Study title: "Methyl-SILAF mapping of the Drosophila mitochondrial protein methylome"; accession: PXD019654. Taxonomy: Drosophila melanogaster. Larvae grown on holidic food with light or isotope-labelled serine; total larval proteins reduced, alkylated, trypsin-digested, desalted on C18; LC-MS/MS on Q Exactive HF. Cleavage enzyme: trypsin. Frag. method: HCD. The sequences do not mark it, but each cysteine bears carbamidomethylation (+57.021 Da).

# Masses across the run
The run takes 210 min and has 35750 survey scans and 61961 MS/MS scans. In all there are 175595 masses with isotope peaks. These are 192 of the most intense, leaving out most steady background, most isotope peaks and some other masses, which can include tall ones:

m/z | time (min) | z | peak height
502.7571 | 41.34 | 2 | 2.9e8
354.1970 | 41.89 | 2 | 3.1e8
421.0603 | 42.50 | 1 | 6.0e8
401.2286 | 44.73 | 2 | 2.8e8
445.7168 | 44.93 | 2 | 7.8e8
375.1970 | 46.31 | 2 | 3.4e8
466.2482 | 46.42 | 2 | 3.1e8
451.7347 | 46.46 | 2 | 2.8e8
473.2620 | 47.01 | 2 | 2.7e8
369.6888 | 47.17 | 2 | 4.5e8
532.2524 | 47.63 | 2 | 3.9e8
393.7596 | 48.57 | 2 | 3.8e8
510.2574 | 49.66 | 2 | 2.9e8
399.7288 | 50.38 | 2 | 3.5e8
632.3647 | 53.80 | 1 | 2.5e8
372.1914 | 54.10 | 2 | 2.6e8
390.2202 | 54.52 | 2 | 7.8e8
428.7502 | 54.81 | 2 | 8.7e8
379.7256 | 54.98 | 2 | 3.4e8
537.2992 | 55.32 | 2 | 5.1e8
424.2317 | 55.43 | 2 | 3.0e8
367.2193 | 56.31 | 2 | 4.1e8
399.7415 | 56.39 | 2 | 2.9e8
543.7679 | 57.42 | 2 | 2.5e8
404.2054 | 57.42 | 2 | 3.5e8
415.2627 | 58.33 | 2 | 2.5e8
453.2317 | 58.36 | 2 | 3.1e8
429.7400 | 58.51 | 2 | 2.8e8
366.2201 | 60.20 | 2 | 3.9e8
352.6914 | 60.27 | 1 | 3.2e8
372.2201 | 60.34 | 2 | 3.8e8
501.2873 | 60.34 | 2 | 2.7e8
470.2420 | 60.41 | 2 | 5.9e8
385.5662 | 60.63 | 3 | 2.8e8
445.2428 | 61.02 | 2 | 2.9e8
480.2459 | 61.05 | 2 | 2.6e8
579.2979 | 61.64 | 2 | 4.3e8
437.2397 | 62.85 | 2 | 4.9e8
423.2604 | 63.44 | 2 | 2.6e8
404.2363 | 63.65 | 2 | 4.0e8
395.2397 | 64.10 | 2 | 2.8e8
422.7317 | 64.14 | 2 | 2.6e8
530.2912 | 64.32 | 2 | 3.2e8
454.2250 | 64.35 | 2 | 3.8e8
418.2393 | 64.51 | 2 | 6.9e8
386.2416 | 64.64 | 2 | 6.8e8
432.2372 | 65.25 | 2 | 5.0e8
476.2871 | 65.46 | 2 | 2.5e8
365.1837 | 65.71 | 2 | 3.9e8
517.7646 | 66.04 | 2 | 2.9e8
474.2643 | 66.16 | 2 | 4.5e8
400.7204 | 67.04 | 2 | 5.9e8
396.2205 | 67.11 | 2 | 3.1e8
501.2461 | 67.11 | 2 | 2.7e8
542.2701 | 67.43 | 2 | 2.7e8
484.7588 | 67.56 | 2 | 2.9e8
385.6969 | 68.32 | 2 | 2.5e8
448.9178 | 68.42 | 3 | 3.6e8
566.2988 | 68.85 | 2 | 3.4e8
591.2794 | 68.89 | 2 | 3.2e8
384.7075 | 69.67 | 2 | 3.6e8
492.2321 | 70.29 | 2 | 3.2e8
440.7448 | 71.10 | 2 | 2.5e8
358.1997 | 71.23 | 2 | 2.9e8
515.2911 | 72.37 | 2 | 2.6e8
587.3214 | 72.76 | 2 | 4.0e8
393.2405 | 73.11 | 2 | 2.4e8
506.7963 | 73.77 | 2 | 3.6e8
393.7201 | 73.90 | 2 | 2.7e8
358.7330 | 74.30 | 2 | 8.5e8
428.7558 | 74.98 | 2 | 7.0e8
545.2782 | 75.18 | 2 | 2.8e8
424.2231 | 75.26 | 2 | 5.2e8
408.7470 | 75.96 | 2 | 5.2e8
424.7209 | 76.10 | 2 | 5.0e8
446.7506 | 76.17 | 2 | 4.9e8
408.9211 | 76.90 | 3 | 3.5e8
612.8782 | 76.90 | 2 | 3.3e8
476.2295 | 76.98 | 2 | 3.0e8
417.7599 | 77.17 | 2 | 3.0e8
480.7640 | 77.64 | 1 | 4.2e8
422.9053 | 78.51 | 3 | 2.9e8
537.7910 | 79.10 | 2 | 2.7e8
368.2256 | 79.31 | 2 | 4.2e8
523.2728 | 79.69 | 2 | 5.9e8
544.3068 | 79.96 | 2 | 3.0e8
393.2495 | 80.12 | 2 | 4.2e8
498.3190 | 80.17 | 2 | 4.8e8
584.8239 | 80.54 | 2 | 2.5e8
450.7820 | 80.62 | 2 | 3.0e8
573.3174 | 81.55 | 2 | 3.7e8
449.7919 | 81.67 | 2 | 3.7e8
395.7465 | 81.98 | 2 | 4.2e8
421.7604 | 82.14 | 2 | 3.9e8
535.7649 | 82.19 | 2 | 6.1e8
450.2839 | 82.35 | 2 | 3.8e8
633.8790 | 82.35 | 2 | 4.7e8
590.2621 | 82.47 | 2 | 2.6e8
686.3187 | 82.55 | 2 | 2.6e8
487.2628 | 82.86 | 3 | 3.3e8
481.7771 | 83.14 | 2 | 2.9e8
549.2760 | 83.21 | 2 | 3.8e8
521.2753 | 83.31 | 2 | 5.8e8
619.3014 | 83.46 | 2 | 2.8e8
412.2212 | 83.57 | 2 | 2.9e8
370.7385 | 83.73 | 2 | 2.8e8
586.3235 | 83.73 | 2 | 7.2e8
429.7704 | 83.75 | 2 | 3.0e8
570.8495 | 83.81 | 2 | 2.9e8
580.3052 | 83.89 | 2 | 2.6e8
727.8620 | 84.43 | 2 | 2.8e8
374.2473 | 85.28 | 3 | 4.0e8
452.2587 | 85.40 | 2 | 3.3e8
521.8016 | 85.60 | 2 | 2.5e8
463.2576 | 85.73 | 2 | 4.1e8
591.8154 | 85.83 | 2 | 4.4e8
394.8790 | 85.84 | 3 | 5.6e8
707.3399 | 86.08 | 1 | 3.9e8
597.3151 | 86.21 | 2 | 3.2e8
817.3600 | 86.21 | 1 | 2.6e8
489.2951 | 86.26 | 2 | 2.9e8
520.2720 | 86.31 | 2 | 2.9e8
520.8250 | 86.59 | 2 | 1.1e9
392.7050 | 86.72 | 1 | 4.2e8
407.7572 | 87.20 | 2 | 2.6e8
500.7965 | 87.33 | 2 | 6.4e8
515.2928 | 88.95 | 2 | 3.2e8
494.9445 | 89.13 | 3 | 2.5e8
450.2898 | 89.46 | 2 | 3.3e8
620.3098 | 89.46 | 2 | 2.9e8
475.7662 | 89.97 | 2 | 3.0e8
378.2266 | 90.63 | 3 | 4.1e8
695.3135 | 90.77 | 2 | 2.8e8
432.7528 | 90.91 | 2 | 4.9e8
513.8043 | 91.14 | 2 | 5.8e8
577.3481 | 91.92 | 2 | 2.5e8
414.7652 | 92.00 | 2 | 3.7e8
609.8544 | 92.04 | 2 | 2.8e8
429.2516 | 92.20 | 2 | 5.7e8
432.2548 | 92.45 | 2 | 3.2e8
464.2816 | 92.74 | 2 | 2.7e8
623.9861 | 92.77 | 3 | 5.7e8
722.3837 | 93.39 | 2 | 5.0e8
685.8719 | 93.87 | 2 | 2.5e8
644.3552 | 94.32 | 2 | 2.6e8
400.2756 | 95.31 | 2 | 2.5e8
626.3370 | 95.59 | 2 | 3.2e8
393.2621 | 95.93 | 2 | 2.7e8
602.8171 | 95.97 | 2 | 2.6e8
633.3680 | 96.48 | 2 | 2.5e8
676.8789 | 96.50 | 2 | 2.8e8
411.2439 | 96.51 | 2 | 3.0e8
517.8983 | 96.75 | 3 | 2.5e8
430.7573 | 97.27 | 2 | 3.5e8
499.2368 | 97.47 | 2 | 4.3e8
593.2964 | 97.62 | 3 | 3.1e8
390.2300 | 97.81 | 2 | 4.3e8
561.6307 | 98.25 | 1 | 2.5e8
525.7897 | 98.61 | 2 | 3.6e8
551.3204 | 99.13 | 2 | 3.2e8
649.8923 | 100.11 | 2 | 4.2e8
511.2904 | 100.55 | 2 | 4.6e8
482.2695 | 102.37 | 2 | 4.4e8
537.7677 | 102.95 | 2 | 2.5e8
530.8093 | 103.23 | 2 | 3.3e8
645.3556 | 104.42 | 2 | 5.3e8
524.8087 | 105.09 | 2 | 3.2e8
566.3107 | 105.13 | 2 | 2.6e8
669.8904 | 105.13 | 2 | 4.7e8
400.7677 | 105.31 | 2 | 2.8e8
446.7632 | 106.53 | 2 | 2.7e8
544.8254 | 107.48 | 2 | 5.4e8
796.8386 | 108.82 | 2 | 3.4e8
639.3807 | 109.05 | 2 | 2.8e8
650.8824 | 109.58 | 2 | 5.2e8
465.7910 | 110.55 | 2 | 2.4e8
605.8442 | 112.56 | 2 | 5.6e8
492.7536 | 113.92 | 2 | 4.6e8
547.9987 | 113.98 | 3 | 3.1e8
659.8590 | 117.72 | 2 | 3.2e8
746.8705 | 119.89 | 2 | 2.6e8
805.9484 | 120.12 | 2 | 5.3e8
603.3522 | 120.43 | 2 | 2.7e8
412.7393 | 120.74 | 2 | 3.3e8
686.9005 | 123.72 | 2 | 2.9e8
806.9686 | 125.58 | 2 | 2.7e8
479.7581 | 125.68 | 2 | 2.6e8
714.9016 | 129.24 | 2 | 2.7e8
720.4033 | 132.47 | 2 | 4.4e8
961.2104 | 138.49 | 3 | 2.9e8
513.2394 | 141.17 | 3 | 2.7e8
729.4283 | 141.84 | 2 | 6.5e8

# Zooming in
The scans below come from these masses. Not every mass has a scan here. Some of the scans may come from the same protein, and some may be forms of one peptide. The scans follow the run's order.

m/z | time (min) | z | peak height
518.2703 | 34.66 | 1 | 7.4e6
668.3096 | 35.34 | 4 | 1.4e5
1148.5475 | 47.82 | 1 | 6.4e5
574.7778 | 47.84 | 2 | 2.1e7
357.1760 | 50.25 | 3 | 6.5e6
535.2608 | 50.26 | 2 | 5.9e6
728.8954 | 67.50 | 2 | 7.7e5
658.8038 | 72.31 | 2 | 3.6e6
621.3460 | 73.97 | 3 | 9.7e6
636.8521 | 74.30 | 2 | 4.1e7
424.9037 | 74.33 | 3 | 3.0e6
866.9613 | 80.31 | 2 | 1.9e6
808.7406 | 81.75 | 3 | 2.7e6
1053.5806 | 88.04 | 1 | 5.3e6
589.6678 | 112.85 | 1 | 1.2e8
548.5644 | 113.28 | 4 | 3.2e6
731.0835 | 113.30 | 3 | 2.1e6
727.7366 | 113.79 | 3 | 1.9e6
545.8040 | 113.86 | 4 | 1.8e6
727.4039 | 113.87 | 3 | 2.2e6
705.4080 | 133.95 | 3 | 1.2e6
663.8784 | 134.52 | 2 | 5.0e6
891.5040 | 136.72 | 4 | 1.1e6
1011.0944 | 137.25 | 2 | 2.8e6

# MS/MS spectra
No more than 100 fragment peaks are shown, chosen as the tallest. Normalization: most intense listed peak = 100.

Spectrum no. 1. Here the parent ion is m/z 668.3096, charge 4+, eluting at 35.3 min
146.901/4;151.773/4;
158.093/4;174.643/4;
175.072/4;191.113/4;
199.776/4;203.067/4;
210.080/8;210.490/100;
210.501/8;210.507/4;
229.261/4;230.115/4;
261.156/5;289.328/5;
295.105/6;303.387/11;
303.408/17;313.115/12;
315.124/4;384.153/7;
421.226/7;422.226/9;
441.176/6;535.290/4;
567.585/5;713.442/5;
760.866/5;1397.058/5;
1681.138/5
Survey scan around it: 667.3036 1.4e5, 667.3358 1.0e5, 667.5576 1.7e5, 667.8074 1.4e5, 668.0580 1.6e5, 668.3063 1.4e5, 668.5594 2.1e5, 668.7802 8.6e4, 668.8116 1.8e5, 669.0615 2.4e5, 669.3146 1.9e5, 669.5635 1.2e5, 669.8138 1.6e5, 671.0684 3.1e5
Top hit: unknown

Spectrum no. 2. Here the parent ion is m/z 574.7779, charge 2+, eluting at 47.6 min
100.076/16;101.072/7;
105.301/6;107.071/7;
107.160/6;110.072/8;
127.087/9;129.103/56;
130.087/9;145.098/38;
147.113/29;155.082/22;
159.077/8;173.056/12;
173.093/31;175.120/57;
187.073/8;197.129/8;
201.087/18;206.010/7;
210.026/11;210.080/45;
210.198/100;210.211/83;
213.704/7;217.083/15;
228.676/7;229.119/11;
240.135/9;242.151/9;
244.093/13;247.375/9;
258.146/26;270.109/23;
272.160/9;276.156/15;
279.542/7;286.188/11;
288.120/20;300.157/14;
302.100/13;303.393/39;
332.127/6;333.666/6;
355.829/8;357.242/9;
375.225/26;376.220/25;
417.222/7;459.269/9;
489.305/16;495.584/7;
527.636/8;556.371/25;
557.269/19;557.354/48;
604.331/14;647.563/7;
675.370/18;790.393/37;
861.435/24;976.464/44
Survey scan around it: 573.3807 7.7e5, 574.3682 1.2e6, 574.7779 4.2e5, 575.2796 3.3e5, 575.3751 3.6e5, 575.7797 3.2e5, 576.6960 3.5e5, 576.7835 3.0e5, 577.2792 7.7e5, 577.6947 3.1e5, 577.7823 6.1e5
Top hit: ATDADADITQK, probability 99%
Protein: Pyrroline-5-carboxylate reductase (P5cr-2, Q9VEJ3)
Peak labels:
147.113 → y1
376.220 → y3
489.305 → y4
604.331 → y5
675.370 → y6
790.393 → y7
861.435 → y8
976.464 → y9
173.093 → b2
288.120 → b3
129.103 → y1-H2O
130.087 → y1-NH3
258.146 → y2-NH3
155.082 → b2-H2O
270.109 → b3-H2O
145.098 → a2
300.157 → ADI internal
302.100 → DAD internal
101.072 → Imm-Q

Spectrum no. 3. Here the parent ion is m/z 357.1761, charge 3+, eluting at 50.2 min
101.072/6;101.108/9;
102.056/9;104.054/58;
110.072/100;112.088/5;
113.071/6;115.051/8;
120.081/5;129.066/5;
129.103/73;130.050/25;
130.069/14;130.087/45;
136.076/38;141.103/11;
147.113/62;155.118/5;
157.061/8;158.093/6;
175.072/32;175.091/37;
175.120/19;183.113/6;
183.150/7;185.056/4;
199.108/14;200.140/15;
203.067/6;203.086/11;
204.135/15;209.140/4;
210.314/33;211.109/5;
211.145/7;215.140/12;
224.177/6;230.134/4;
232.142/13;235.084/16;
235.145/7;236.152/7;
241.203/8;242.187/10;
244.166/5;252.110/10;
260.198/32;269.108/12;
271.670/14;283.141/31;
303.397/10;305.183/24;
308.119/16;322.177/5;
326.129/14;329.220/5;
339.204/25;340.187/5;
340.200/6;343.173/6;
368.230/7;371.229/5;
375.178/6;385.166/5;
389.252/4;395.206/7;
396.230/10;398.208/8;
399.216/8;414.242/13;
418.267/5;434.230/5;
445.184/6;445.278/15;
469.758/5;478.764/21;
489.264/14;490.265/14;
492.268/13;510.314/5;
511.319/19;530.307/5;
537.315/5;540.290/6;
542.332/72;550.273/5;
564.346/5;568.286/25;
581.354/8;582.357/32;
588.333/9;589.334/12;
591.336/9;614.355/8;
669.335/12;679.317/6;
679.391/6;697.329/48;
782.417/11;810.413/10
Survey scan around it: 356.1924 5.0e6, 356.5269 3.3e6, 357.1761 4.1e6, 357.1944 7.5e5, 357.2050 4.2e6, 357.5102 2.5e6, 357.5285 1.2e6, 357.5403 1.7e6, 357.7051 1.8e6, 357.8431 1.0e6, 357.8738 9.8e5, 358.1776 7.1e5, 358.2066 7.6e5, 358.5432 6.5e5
Top hit: DSGMHPGQLK, probability 99%
Protein: Pyrroline-5-carboxylate reductase (P5cr-2, Q9VEJ3)
Peak labels:
147.113 → y1
260.198 → y2
445.278 → y4
542.332 → y5
271.670 → y5^2+
679.391 → y6
340.200 → y6^2+
434.230 → y8^2+
203.067 → b2
129.103 → y1-H2O
130.087 → y1-NH3
242.187 → y2-H2O
371.229 → y3-NH3
185.056 → b2-H2O
175.072 → a2
283.141 → PGQ internal
326.129 → GMH internal
101.072 → Imm-Q
101.108 → Imm-K
104.054 → Imm-M
110.072 → Imm-H

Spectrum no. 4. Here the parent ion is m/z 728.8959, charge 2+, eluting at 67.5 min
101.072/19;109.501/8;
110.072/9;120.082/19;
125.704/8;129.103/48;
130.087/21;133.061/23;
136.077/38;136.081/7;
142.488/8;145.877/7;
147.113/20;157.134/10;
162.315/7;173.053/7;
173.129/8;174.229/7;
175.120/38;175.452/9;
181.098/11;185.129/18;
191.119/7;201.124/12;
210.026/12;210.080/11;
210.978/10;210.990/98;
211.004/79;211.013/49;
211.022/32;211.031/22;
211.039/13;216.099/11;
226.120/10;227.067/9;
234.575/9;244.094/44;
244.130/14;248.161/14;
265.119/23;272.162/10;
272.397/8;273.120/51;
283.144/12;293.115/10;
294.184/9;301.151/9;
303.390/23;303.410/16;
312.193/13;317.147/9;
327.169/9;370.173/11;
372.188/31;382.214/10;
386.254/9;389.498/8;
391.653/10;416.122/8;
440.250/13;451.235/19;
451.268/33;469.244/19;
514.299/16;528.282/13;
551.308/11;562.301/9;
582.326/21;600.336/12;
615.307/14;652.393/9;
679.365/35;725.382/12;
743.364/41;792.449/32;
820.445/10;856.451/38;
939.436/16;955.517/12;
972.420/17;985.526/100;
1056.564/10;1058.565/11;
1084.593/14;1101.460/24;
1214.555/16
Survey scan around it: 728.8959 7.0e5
Top hit: LASQTVLGAGHM(ox)VR selected as M+1, probability 98%
Protein: Pyrroline-5-carboxylate reductase (P5cr-2, Q9VEJ3)
Peak labels:
175.120 → y1
615.307 → y5
743.364 → y7
372.188 → y7^2+
856.451 → y8
955.517 → y9
1056.564 → y10
185.129 → b2
272.162 → b3
600.336 → b6
551.308 → y5-CH4SO
679.365 → y7-CH4SO
792.449 → y8-CH4SO
382.214 → b4-H2O
582.326 → b6-H2O
157.134 → a2
101.072 → Imm-Q
110.072 → Imm-H

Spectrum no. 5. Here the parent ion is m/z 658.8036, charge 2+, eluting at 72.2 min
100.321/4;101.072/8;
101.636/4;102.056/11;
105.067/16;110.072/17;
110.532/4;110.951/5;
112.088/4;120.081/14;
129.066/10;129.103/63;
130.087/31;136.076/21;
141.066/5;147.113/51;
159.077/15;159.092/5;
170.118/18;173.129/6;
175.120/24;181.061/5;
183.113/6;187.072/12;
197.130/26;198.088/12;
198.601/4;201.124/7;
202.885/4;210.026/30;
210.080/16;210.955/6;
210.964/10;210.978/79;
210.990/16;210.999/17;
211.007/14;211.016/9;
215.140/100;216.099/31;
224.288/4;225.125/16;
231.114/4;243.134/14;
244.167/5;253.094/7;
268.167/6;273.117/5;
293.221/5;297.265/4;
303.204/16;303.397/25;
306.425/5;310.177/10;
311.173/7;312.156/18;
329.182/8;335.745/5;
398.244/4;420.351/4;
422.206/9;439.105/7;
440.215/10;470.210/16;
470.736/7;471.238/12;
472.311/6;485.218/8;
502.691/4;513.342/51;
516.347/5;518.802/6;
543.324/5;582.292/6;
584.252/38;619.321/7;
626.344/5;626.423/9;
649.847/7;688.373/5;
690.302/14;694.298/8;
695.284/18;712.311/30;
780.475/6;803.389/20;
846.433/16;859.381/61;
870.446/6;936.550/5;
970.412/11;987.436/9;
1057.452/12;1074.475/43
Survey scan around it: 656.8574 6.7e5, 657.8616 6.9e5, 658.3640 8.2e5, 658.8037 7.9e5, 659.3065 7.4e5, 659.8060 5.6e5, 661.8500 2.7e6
Top hit: EISQFQNCYK, probability 99%
Protein: IP05433p (Dmel\CG12848, Q9W114)
Peak labels:
147.113 → y1
310.177 → y2
470.210 → y3
584.252 → y4
712.311 → y5
859.381 → y6
987.436 → y7
1074.475 → y8
243.134 → b2
129.103 → y1-H2O
130.087 → y1-NH3
695.284 → y5-NH3
970.412 → y7-NH3
1057.452 → y8-NH3
225.125 → b2-H2O
312.156 → b3-H2O
440.215 → b4-H2O
102.056 → a1
215.140 → a2
311.173 → ISQ-H2O internal
329.182 → ISQ internal
101.072 → Imm-Q
120.081 → Imm-F
136.076 → Imm-Y

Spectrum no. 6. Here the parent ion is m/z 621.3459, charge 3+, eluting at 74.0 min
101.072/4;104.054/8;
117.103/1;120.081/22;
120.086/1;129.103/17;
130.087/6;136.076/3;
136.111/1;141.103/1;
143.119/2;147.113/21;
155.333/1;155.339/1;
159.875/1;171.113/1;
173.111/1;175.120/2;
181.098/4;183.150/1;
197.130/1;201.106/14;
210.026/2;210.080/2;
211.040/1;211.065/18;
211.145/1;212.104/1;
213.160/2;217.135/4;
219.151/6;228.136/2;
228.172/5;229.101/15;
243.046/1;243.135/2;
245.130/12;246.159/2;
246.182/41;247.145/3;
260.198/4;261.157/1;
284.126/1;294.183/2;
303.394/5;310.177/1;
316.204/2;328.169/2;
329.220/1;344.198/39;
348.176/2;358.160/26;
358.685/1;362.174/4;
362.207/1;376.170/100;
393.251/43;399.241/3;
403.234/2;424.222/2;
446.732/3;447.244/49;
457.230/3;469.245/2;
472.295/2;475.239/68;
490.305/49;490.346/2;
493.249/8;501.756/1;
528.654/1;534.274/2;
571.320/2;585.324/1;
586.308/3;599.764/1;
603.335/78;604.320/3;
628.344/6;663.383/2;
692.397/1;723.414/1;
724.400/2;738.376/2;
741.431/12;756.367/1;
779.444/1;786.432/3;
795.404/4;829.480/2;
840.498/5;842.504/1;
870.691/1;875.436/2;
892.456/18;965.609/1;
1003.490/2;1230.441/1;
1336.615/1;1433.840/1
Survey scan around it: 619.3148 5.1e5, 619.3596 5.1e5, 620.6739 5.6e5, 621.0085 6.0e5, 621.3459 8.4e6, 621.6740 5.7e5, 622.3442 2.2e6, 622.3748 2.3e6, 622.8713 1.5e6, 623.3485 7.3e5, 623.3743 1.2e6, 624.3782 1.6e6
Top hit: KTVNQGIVQPGSNLNYK selected as M+2, probability 85%
Protein: IP05433p (Dmel\CG12848, Q9W114)
Peak labels:
147.113 → y1
310.177 → y2
424.222 → y3
738.376 → y6
795.404 → y7
892.456 → y8
446.732 → y8^2+
329.220 → b3
571.320 → b5
628.344 → b6
741.431 → b7
840.498 → b8
129.103 → y1-H2O
130.087 → y1-NH3
875.436 → y8-NH3
1003.490 → y9-NH3
501.756 → y9-H2O^2+
723.414 → b7-H2O
724.400 → b7-NH3
101.072 → Imm-Q
136.076 → Imm-Y

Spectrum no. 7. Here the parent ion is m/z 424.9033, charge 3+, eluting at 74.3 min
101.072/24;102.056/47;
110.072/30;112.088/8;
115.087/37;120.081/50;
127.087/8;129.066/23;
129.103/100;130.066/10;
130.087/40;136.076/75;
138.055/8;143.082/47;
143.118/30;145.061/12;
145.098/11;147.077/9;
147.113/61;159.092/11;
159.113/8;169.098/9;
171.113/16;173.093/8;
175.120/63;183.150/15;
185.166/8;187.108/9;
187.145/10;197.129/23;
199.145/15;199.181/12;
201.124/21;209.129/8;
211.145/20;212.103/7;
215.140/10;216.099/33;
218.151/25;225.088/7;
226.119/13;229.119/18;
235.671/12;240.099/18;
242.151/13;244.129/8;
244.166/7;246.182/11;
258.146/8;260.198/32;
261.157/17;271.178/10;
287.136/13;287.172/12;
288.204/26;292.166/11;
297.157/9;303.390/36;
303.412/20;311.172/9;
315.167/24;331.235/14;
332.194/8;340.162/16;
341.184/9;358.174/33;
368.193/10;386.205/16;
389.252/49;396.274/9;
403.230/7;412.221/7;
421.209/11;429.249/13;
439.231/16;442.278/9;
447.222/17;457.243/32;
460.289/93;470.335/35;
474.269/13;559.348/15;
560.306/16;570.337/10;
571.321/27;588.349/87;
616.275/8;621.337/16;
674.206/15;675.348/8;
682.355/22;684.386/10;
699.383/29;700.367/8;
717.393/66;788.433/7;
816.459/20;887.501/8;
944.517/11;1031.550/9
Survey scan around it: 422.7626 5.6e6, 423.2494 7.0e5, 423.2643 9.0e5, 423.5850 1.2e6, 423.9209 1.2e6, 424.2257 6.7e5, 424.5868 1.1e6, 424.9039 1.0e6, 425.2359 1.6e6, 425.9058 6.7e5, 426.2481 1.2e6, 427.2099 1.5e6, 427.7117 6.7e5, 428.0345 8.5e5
Top hit: AAVSGAVEQATLR, probability 99%
Protein: Pyrroline-5-carboxylate reductase (P5cr-2, Q9VEJ3)
Peak labels:
175.120 → y1
288.204 → y2
389.252 → y3
460.289 → y4
588.349 → y5
717.393 → y6
816.459 → y7
887.501 → y8
944.517 → y9
1031.550 → y10
143.082 → b2
242.151 → b3
386.205 → b5
457.243 → b6
271.178 → y2-NH3
442.278 → y4-H2O
570.337 → y5-H2O
571.321 → y5-NH3
699.383 → y6-H2O
700.367 → y6-NH3
311.172 → b4-H2O
368.193 → b5-H2O
439.231 → b6-H2O
115.087 → a2
429.249 → a6
216.099 → SGA internal
226.119 → VSG-H2O internal
244.129 → VSG internal
258.146 → AVS internal
315.167 → AVSG internal
101.072 → Imm-Q
102.056 → Imm-E
112.088 → Imm-R-NH3

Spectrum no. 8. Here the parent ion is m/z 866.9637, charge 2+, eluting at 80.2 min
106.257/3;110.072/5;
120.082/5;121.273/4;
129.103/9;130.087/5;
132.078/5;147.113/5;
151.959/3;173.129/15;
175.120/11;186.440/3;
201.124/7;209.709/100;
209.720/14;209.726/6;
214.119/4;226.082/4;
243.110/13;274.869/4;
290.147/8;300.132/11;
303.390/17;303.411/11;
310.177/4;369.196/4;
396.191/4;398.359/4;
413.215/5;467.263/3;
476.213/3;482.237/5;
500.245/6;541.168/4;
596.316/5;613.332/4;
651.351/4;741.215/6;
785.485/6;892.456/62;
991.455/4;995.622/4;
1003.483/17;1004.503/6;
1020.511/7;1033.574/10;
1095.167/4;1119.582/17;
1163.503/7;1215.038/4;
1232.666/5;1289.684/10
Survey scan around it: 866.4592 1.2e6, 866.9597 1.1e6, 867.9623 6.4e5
Top hit: TVNQGIVQPGSNLNYK selected as M+1, probability 99%
Protein: IP05433p (Dmel\CG12848, Q9W114)
Peak labels:
147.113 → y1
310.177 → y2
651.351 → y5
892.456 → y8
1020.511 → y9
1119.582 → y10
1232.666 → y11
1289.684 → y12
201.124 → b2
500.245 → b5
613.332 → b6
129.103 → y1-H2O
130.087 → y1-NH3
1003.483 → y9-NH3
482.237 → b5-H2O
173.129 → a2
300.132 → NQG internal
413.215 → NQGI internal

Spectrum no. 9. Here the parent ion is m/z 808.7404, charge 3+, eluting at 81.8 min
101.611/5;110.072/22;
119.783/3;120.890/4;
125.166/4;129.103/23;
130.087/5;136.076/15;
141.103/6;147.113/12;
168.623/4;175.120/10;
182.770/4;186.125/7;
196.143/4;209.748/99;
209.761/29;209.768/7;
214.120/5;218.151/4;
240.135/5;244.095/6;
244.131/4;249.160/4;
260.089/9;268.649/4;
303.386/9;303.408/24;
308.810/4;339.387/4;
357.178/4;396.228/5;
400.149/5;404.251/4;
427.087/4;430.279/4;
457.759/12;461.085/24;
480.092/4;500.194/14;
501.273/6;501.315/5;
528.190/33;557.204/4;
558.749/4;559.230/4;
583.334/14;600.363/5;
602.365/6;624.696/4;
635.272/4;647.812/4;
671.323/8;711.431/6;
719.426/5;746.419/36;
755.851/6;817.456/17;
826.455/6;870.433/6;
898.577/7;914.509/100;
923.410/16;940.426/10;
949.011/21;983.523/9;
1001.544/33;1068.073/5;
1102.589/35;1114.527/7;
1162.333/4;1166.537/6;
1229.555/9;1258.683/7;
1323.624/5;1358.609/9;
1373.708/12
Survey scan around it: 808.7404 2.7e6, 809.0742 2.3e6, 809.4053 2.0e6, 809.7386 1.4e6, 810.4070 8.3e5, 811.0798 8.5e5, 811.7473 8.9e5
Top hit: DSGMHPGQLKDGVTSPAGSTAAALR, probability 99%
Protein: Pyrroline-5-carboxylate reductase (P5cr-2, Q9VEJ3)
Peak labels:
175.120 → y1
430.279 → y4
501.315 → y5
602.365 → y6
746.419 → y8
817.456 → y9
914.509 → y10
457.759 → y10^2+
1001.544 → y11
501.273 → y11^2+
1102.589 → y12
1258.683 → y14
1373.708 → y15
949.011 → y20^2+
260.089 → b3
528.190 → b5
923.410 → b9
1166.537 → b11
755.851 → b15^2+
983.523 → y11-H2O
500.194 → a5
214.120 → AAA internal
244.131 → KD internal
357.178 → TSPA internal
396.228 → PGQL internal
110.072 → Imm-H

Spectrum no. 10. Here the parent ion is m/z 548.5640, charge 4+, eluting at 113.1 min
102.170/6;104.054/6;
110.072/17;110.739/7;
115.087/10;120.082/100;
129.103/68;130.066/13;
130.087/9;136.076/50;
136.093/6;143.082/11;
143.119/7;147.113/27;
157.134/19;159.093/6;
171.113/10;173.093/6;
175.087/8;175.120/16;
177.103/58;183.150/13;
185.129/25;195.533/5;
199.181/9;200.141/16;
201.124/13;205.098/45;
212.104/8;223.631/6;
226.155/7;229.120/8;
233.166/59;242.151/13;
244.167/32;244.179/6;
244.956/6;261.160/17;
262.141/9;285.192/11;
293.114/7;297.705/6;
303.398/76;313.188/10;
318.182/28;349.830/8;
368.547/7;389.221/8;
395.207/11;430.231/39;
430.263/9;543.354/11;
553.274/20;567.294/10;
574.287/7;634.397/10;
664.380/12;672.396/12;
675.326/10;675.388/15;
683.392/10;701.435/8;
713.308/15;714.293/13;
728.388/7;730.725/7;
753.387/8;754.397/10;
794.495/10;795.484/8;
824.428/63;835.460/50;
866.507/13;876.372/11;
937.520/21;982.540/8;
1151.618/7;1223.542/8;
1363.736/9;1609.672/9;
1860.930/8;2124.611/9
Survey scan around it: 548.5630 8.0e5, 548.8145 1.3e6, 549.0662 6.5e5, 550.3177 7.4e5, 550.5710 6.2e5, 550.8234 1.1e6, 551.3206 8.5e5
Top hit: GFLAAGLAKPNTLIASVHPADK, probability 99%
Protein: Pyrroline-5-carboxylate reductase (P5cr-2, Q9VEJ3)
Peak labels:
147.113 → y1
262.141 → y2
430.231 → y4
567.294 → y5
753.387 → y7
824.428 → y8
937.520 → y9
205.098 → b2
318.182 → b3
389.221 → b4
129.103 → y1-H2O
130.087 → y1-NH3
683.392 → b8-H2O
177.103 → a2
242.151 → AGL internal
313.188 → LAAG internal
395.207 → ASVH internal
110.072 → Imm-H
120.082 → Imm-F

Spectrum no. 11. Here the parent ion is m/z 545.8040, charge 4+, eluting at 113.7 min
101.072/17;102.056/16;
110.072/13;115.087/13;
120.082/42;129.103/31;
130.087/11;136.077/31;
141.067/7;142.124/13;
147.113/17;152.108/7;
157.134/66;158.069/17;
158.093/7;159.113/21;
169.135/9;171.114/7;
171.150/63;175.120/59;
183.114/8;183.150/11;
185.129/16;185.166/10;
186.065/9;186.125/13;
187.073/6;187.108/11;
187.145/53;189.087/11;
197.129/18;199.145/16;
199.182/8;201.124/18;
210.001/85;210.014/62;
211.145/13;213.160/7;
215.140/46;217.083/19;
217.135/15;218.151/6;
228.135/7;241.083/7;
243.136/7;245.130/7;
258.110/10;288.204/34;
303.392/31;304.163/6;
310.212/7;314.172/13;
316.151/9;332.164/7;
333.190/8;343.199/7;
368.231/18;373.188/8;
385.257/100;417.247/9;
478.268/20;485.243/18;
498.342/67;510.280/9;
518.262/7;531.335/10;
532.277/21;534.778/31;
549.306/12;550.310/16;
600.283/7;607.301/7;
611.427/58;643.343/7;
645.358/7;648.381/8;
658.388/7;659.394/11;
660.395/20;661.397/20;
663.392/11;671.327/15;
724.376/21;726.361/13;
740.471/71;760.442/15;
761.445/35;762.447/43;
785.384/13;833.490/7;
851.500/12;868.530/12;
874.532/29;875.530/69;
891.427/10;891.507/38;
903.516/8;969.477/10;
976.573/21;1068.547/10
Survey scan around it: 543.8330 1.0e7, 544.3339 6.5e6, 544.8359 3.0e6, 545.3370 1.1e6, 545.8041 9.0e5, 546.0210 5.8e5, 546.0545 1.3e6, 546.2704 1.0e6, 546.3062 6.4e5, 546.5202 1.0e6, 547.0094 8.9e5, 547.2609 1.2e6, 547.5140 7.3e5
Top hit: GRAPQSEKDVPFQEILPLR, probability 99%
Protein: IP05433p (Dmel\CG12848, Q9W114)
Peak labels:
175.120 → y1
288.204 → y2
385.257 → y3
498.342 → y4
611.427 → y5
740.471 → y6
868.530 → y7
510.280 → b5
726.361 → b7
969.477 → b9
485.243 → b9^2+
1068.547 → b10
534.778 → b10^2+
785.384 → b14^2+
158.093 → y1-NH3
368.231 → y3-NH3
851.500 → y7-NH3
343.199 → KDV internal
373.188 → PFQ internal
518.262 → FQEI internal
101.072 → Imm-Q
102.056 → Imm-E
120.082 → Imm-F

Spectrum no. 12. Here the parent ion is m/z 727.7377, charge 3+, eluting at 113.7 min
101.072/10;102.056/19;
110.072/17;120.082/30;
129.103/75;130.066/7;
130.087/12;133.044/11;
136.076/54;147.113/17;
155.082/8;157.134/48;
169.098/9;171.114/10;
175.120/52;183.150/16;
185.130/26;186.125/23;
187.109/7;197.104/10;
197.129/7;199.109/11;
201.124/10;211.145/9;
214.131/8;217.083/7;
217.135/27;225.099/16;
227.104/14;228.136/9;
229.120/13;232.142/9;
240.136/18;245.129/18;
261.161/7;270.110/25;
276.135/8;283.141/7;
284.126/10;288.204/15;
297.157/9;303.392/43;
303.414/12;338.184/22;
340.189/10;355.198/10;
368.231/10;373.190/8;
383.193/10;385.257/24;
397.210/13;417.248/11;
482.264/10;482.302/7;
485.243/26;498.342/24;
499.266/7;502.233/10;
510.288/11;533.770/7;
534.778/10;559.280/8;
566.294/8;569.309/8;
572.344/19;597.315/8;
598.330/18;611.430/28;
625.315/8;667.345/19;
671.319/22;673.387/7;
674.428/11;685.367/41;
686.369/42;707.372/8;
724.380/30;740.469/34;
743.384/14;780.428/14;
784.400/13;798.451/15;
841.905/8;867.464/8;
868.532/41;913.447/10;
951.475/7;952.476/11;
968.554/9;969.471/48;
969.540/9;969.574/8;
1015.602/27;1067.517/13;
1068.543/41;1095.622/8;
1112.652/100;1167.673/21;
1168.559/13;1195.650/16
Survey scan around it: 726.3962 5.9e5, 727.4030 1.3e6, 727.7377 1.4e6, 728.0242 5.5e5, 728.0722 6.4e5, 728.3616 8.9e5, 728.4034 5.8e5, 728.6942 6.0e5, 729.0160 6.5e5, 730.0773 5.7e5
Top hit: GRAPQSEKDVPFQEILPLR selected as M+1, probability 99%
Protein: IP05433p (Dmel\CG12848, Q9W114)
Peak labels:
175.120 → y1
288.204 → y2
385.257 → y3
498.342 → y4
611.430 → y5
740.469 → y6
868.532 → y7
1015.602 → y8
1112.652 → y9
214.131 → b2
597.315 → b6
969.471 → b9
485.243 → b9^2+
1068.543 → b10
534.778 → b10^2+
368.231 → y3-NH3
1095.622 → y9-NH3
197.104 → b2-NH3
951.475 → b9-H2O
297.157 → APQ internal
373.190 → PFQ internal
502.233 → PFQE internal
101.072 → Imm-Q
102.056 → Imm-E
120.082 → Imm-F
952.476 → b9-H2O iso1

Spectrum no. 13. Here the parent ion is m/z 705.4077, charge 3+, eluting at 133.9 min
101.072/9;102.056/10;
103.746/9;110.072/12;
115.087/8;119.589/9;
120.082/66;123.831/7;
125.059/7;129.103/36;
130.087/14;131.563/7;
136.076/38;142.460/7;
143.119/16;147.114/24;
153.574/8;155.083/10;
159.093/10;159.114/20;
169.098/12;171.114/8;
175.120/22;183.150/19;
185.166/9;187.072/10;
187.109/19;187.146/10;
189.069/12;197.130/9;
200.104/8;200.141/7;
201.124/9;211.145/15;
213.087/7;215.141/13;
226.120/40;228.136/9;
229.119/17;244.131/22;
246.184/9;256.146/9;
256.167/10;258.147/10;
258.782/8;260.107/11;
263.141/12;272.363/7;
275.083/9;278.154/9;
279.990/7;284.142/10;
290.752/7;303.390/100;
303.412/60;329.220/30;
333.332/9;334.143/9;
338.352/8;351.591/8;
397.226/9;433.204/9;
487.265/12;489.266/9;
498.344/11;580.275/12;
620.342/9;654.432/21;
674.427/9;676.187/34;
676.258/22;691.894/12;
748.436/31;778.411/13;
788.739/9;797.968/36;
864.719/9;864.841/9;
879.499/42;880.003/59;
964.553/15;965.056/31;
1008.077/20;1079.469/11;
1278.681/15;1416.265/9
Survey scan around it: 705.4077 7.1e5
Top hit: VSGLYVIQITDRDGVPLLR, probability 99%
Protein: Ragulator complex protein LAMTOR3 homolog (Lamtor3, Q9VJD2)
Peak labels:
175.120 → y1
498.344 → y4
654.432 → y6
691.894 → y12^2+
748.436 → y13^2+
797.968 → y14^2+
879.499 → y15^2+
964.553 → y17^2+
1008.077 → y18^2+
187.109 → b2
244.131 → b3
169.098 → b2-H2O
226.120 → b3-H2O
159.114 → a2
258.147 → SGL internal
101.072 → Imm-Q
136.076 → Imm-Y
880.003 → y15^2+ iso1
965.056 → y17^2+ iso1

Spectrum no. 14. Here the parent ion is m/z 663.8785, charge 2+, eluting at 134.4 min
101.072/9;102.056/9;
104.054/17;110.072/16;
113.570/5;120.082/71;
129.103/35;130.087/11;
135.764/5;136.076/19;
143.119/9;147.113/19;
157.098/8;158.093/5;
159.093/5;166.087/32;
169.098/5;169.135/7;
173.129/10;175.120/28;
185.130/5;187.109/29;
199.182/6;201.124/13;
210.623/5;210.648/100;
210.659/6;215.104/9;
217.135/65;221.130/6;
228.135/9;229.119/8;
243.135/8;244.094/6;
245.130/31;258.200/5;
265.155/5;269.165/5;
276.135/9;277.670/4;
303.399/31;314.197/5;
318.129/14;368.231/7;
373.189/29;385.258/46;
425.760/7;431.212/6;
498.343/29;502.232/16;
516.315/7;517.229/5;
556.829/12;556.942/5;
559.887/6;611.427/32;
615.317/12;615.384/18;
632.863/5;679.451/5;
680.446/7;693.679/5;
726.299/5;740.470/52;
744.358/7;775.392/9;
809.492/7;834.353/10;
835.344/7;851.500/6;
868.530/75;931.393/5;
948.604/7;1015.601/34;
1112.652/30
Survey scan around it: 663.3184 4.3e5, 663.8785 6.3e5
Relative to scan 11, this peptide measures about 853.44 Da lighter. Recurring here: scan 11's y1, y3, y4, y5, y6 and y7. Moved by the same mass: that scan's b10 to 215.104 (b2 here).
Top hit: DVPFQEILPLR, probability 99%
Protein: IP05433p (Dmel\CG12848, Q9W114)
Peak labels:
175.120 → y1
385.258 → y3
498.343 → y4
611.427 → y5
740.470 → y6
868.530 → y7
1015.601 → y8
1112.652 → y9
556.829 → y9^2+
215.104 → b2
158.093 → y1-NH3
368.231 → y3-NH3
851.500 → y7-NH3
425.760 → y7-H2O^2+
187.109 → a2
373.189 → PFQ internal
502.232 → PFQE internal
615.317 → PFQEI internal
101.072 → Imm-Q
102.056 → Imm-E
120.082 → Imm-F

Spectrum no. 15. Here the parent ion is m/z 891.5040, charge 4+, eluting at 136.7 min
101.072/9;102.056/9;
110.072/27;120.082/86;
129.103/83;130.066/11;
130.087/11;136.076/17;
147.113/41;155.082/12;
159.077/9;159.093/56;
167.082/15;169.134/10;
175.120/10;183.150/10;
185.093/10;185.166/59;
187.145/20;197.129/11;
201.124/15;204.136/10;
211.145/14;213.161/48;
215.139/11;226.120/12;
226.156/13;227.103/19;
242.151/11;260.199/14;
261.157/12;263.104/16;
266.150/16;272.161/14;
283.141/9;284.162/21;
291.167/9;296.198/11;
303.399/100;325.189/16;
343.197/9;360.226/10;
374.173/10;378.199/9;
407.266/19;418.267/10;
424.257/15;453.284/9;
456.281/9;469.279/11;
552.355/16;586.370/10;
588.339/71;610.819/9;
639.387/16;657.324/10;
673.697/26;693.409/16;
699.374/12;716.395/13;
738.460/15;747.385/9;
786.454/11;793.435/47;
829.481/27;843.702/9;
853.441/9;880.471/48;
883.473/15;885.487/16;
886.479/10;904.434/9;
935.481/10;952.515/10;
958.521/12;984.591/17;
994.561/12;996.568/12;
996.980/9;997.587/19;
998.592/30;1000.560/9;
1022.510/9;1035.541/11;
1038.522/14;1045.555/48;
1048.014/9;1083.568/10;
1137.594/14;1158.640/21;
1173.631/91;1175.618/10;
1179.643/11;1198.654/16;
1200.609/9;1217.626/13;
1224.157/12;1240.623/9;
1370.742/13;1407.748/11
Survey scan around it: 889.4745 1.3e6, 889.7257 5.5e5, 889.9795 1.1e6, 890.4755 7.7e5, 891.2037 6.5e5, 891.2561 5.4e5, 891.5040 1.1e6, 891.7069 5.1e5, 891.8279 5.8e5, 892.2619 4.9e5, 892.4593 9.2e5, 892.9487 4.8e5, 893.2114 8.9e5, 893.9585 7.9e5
Top hit: NAPVVQQSDVVFVSVKPQVVPSVLSEIQPLSSGK selected as M+1, probability 90%
Protein: Pyrroline-5-carboxylate reductase (P5cr-2, Q9VEJ3)
Peak labels:
147.113 → y1
204.136 → y2
291.167 → y3
378.199 → y4
588.339 → y6
716.395 → y7
829.481 → y8
958.521 → y9
1045.555 → y10
1158.640 → y11
283.141 → b3
1038.522 → b10
1137.594 → b11
129.103 → y1-H2O
130.087 → y1-NH3
699.374 → y7-NH3
266.150 → VPS-H2O internal
284.162 → VPS internal
296.198 → PVV internal
325.189 → PQV internal
424.257 → PVVQ internal
453.284 → VKPQ internal
101.072 → Imm-Q
102.056 → Imm-E
120.082 → Imm-F

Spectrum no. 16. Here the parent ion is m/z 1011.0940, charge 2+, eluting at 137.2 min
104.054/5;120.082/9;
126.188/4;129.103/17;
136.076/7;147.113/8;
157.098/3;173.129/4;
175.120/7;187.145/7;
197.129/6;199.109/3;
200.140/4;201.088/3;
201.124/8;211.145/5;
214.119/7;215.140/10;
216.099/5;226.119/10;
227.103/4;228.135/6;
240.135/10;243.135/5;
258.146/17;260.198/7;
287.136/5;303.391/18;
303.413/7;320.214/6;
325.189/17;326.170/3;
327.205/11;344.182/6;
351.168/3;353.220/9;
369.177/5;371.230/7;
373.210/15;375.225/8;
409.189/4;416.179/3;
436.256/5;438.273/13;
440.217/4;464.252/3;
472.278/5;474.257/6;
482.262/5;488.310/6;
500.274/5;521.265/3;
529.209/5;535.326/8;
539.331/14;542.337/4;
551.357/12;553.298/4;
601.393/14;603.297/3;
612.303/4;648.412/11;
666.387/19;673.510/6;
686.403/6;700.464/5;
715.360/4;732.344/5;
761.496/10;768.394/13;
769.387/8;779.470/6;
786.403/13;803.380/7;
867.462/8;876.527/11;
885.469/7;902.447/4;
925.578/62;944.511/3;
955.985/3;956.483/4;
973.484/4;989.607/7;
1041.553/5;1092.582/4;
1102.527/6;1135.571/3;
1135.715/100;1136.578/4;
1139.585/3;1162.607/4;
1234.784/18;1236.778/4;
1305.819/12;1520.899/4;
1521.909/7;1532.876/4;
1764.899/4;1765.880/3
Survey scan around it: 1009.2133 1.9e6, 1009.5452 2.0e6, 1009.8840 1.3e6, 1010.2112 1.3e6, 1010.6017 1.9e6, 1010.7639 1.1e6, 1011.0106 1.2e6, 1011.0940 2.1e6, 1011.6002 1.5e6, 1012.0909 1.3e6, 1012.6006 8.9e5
Top hit: no reliable match

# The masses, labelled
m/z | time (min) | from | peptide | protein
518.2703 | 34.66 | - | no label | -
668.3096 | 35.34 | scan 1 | no label | -
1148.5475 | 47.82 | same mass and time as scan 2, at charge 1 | ATDADADITQK | P5cr-2
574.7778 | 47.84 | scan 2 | ATDADADITQK | P5cr-2
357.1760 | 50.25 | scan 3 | DSGMHPGQLK | P5cr-2
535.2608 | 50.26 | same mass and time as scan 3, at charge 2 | DSGMHPGQLK | P5cr-2
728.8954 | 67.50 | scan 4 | LASQTVLGAGHM(ox)VR selected as M+1 | P5cr-2
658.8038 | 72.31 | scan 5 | EISQFQNCYK | IP05433p (Q9W114)
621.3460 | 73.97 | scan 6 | KTVNQGIVQPGSNLNYK selected as M+2 | IP05433p (Q9W114)
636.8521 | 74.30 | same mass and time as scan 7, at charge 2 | AAVSGAVEQATLR | P5cr-2
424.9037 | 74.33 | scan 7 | AAVSGAVEQATLR | P5cr-2
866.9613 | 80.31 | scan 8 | TVNQGIVQPGSNLNYK selected as M+1 | IP05433p (Q9W114)
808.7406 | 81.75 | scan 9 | DSGMHPGQLKDGVTSPAGSTAAALR | P5cr-2
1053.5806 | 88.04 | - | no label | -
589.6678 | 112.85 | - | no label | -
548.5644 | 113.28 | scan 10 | GFLAAGLAKPNTLIASVHPADK | P5cr-2
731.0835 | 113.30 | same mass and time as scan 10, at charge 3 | GFLAAGLAKPNTLIASVHPADK | P5cr-2
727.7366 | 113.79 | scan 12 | GRAPQSEKDVPFQEILPLR selected as M+1 | IP05433p (Q9W114)
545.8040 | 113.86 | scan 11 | GRAPQSEKDVPFQEILPLR | IP05433p (Q9W114)
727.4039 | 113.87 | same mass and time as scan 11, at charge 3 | GRAPQSEKDVPFQEILPLR | IP05433p (Q9W114)
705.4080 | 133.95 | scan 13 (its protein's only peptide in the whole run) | VSGLYVIQITDRDGVPLLR | Lamtor3 (rests on one peptide)
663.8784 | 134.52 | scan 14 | DVPFQEILPLR | IP05433p (Q9W114)
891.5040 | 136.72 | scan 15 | NAPVVQQSDVVFVSVKPQVVPSVLSEIQPLSSGK selected as M+1 | P5cr-2
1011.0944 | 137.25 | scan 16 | no label | -

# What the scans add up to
- Scans 2, 3, 4, 7, 9, 10 and 15: 7 peptides of Pyrroline-5-carboxylate reductase (P5cr-2, Q9VEJ3). These scans cover residues 22-43, 60-93, 141-151, 205-243 and 252-264 of its 273 residues.
- Scans 5, 6, 8, 11, 12 and 14: 5 peptides of IP05433p (Dmel\CG12848, Q9W114). These scans cover residues 12-30, 71-80 and 91-107 of its 120 residues.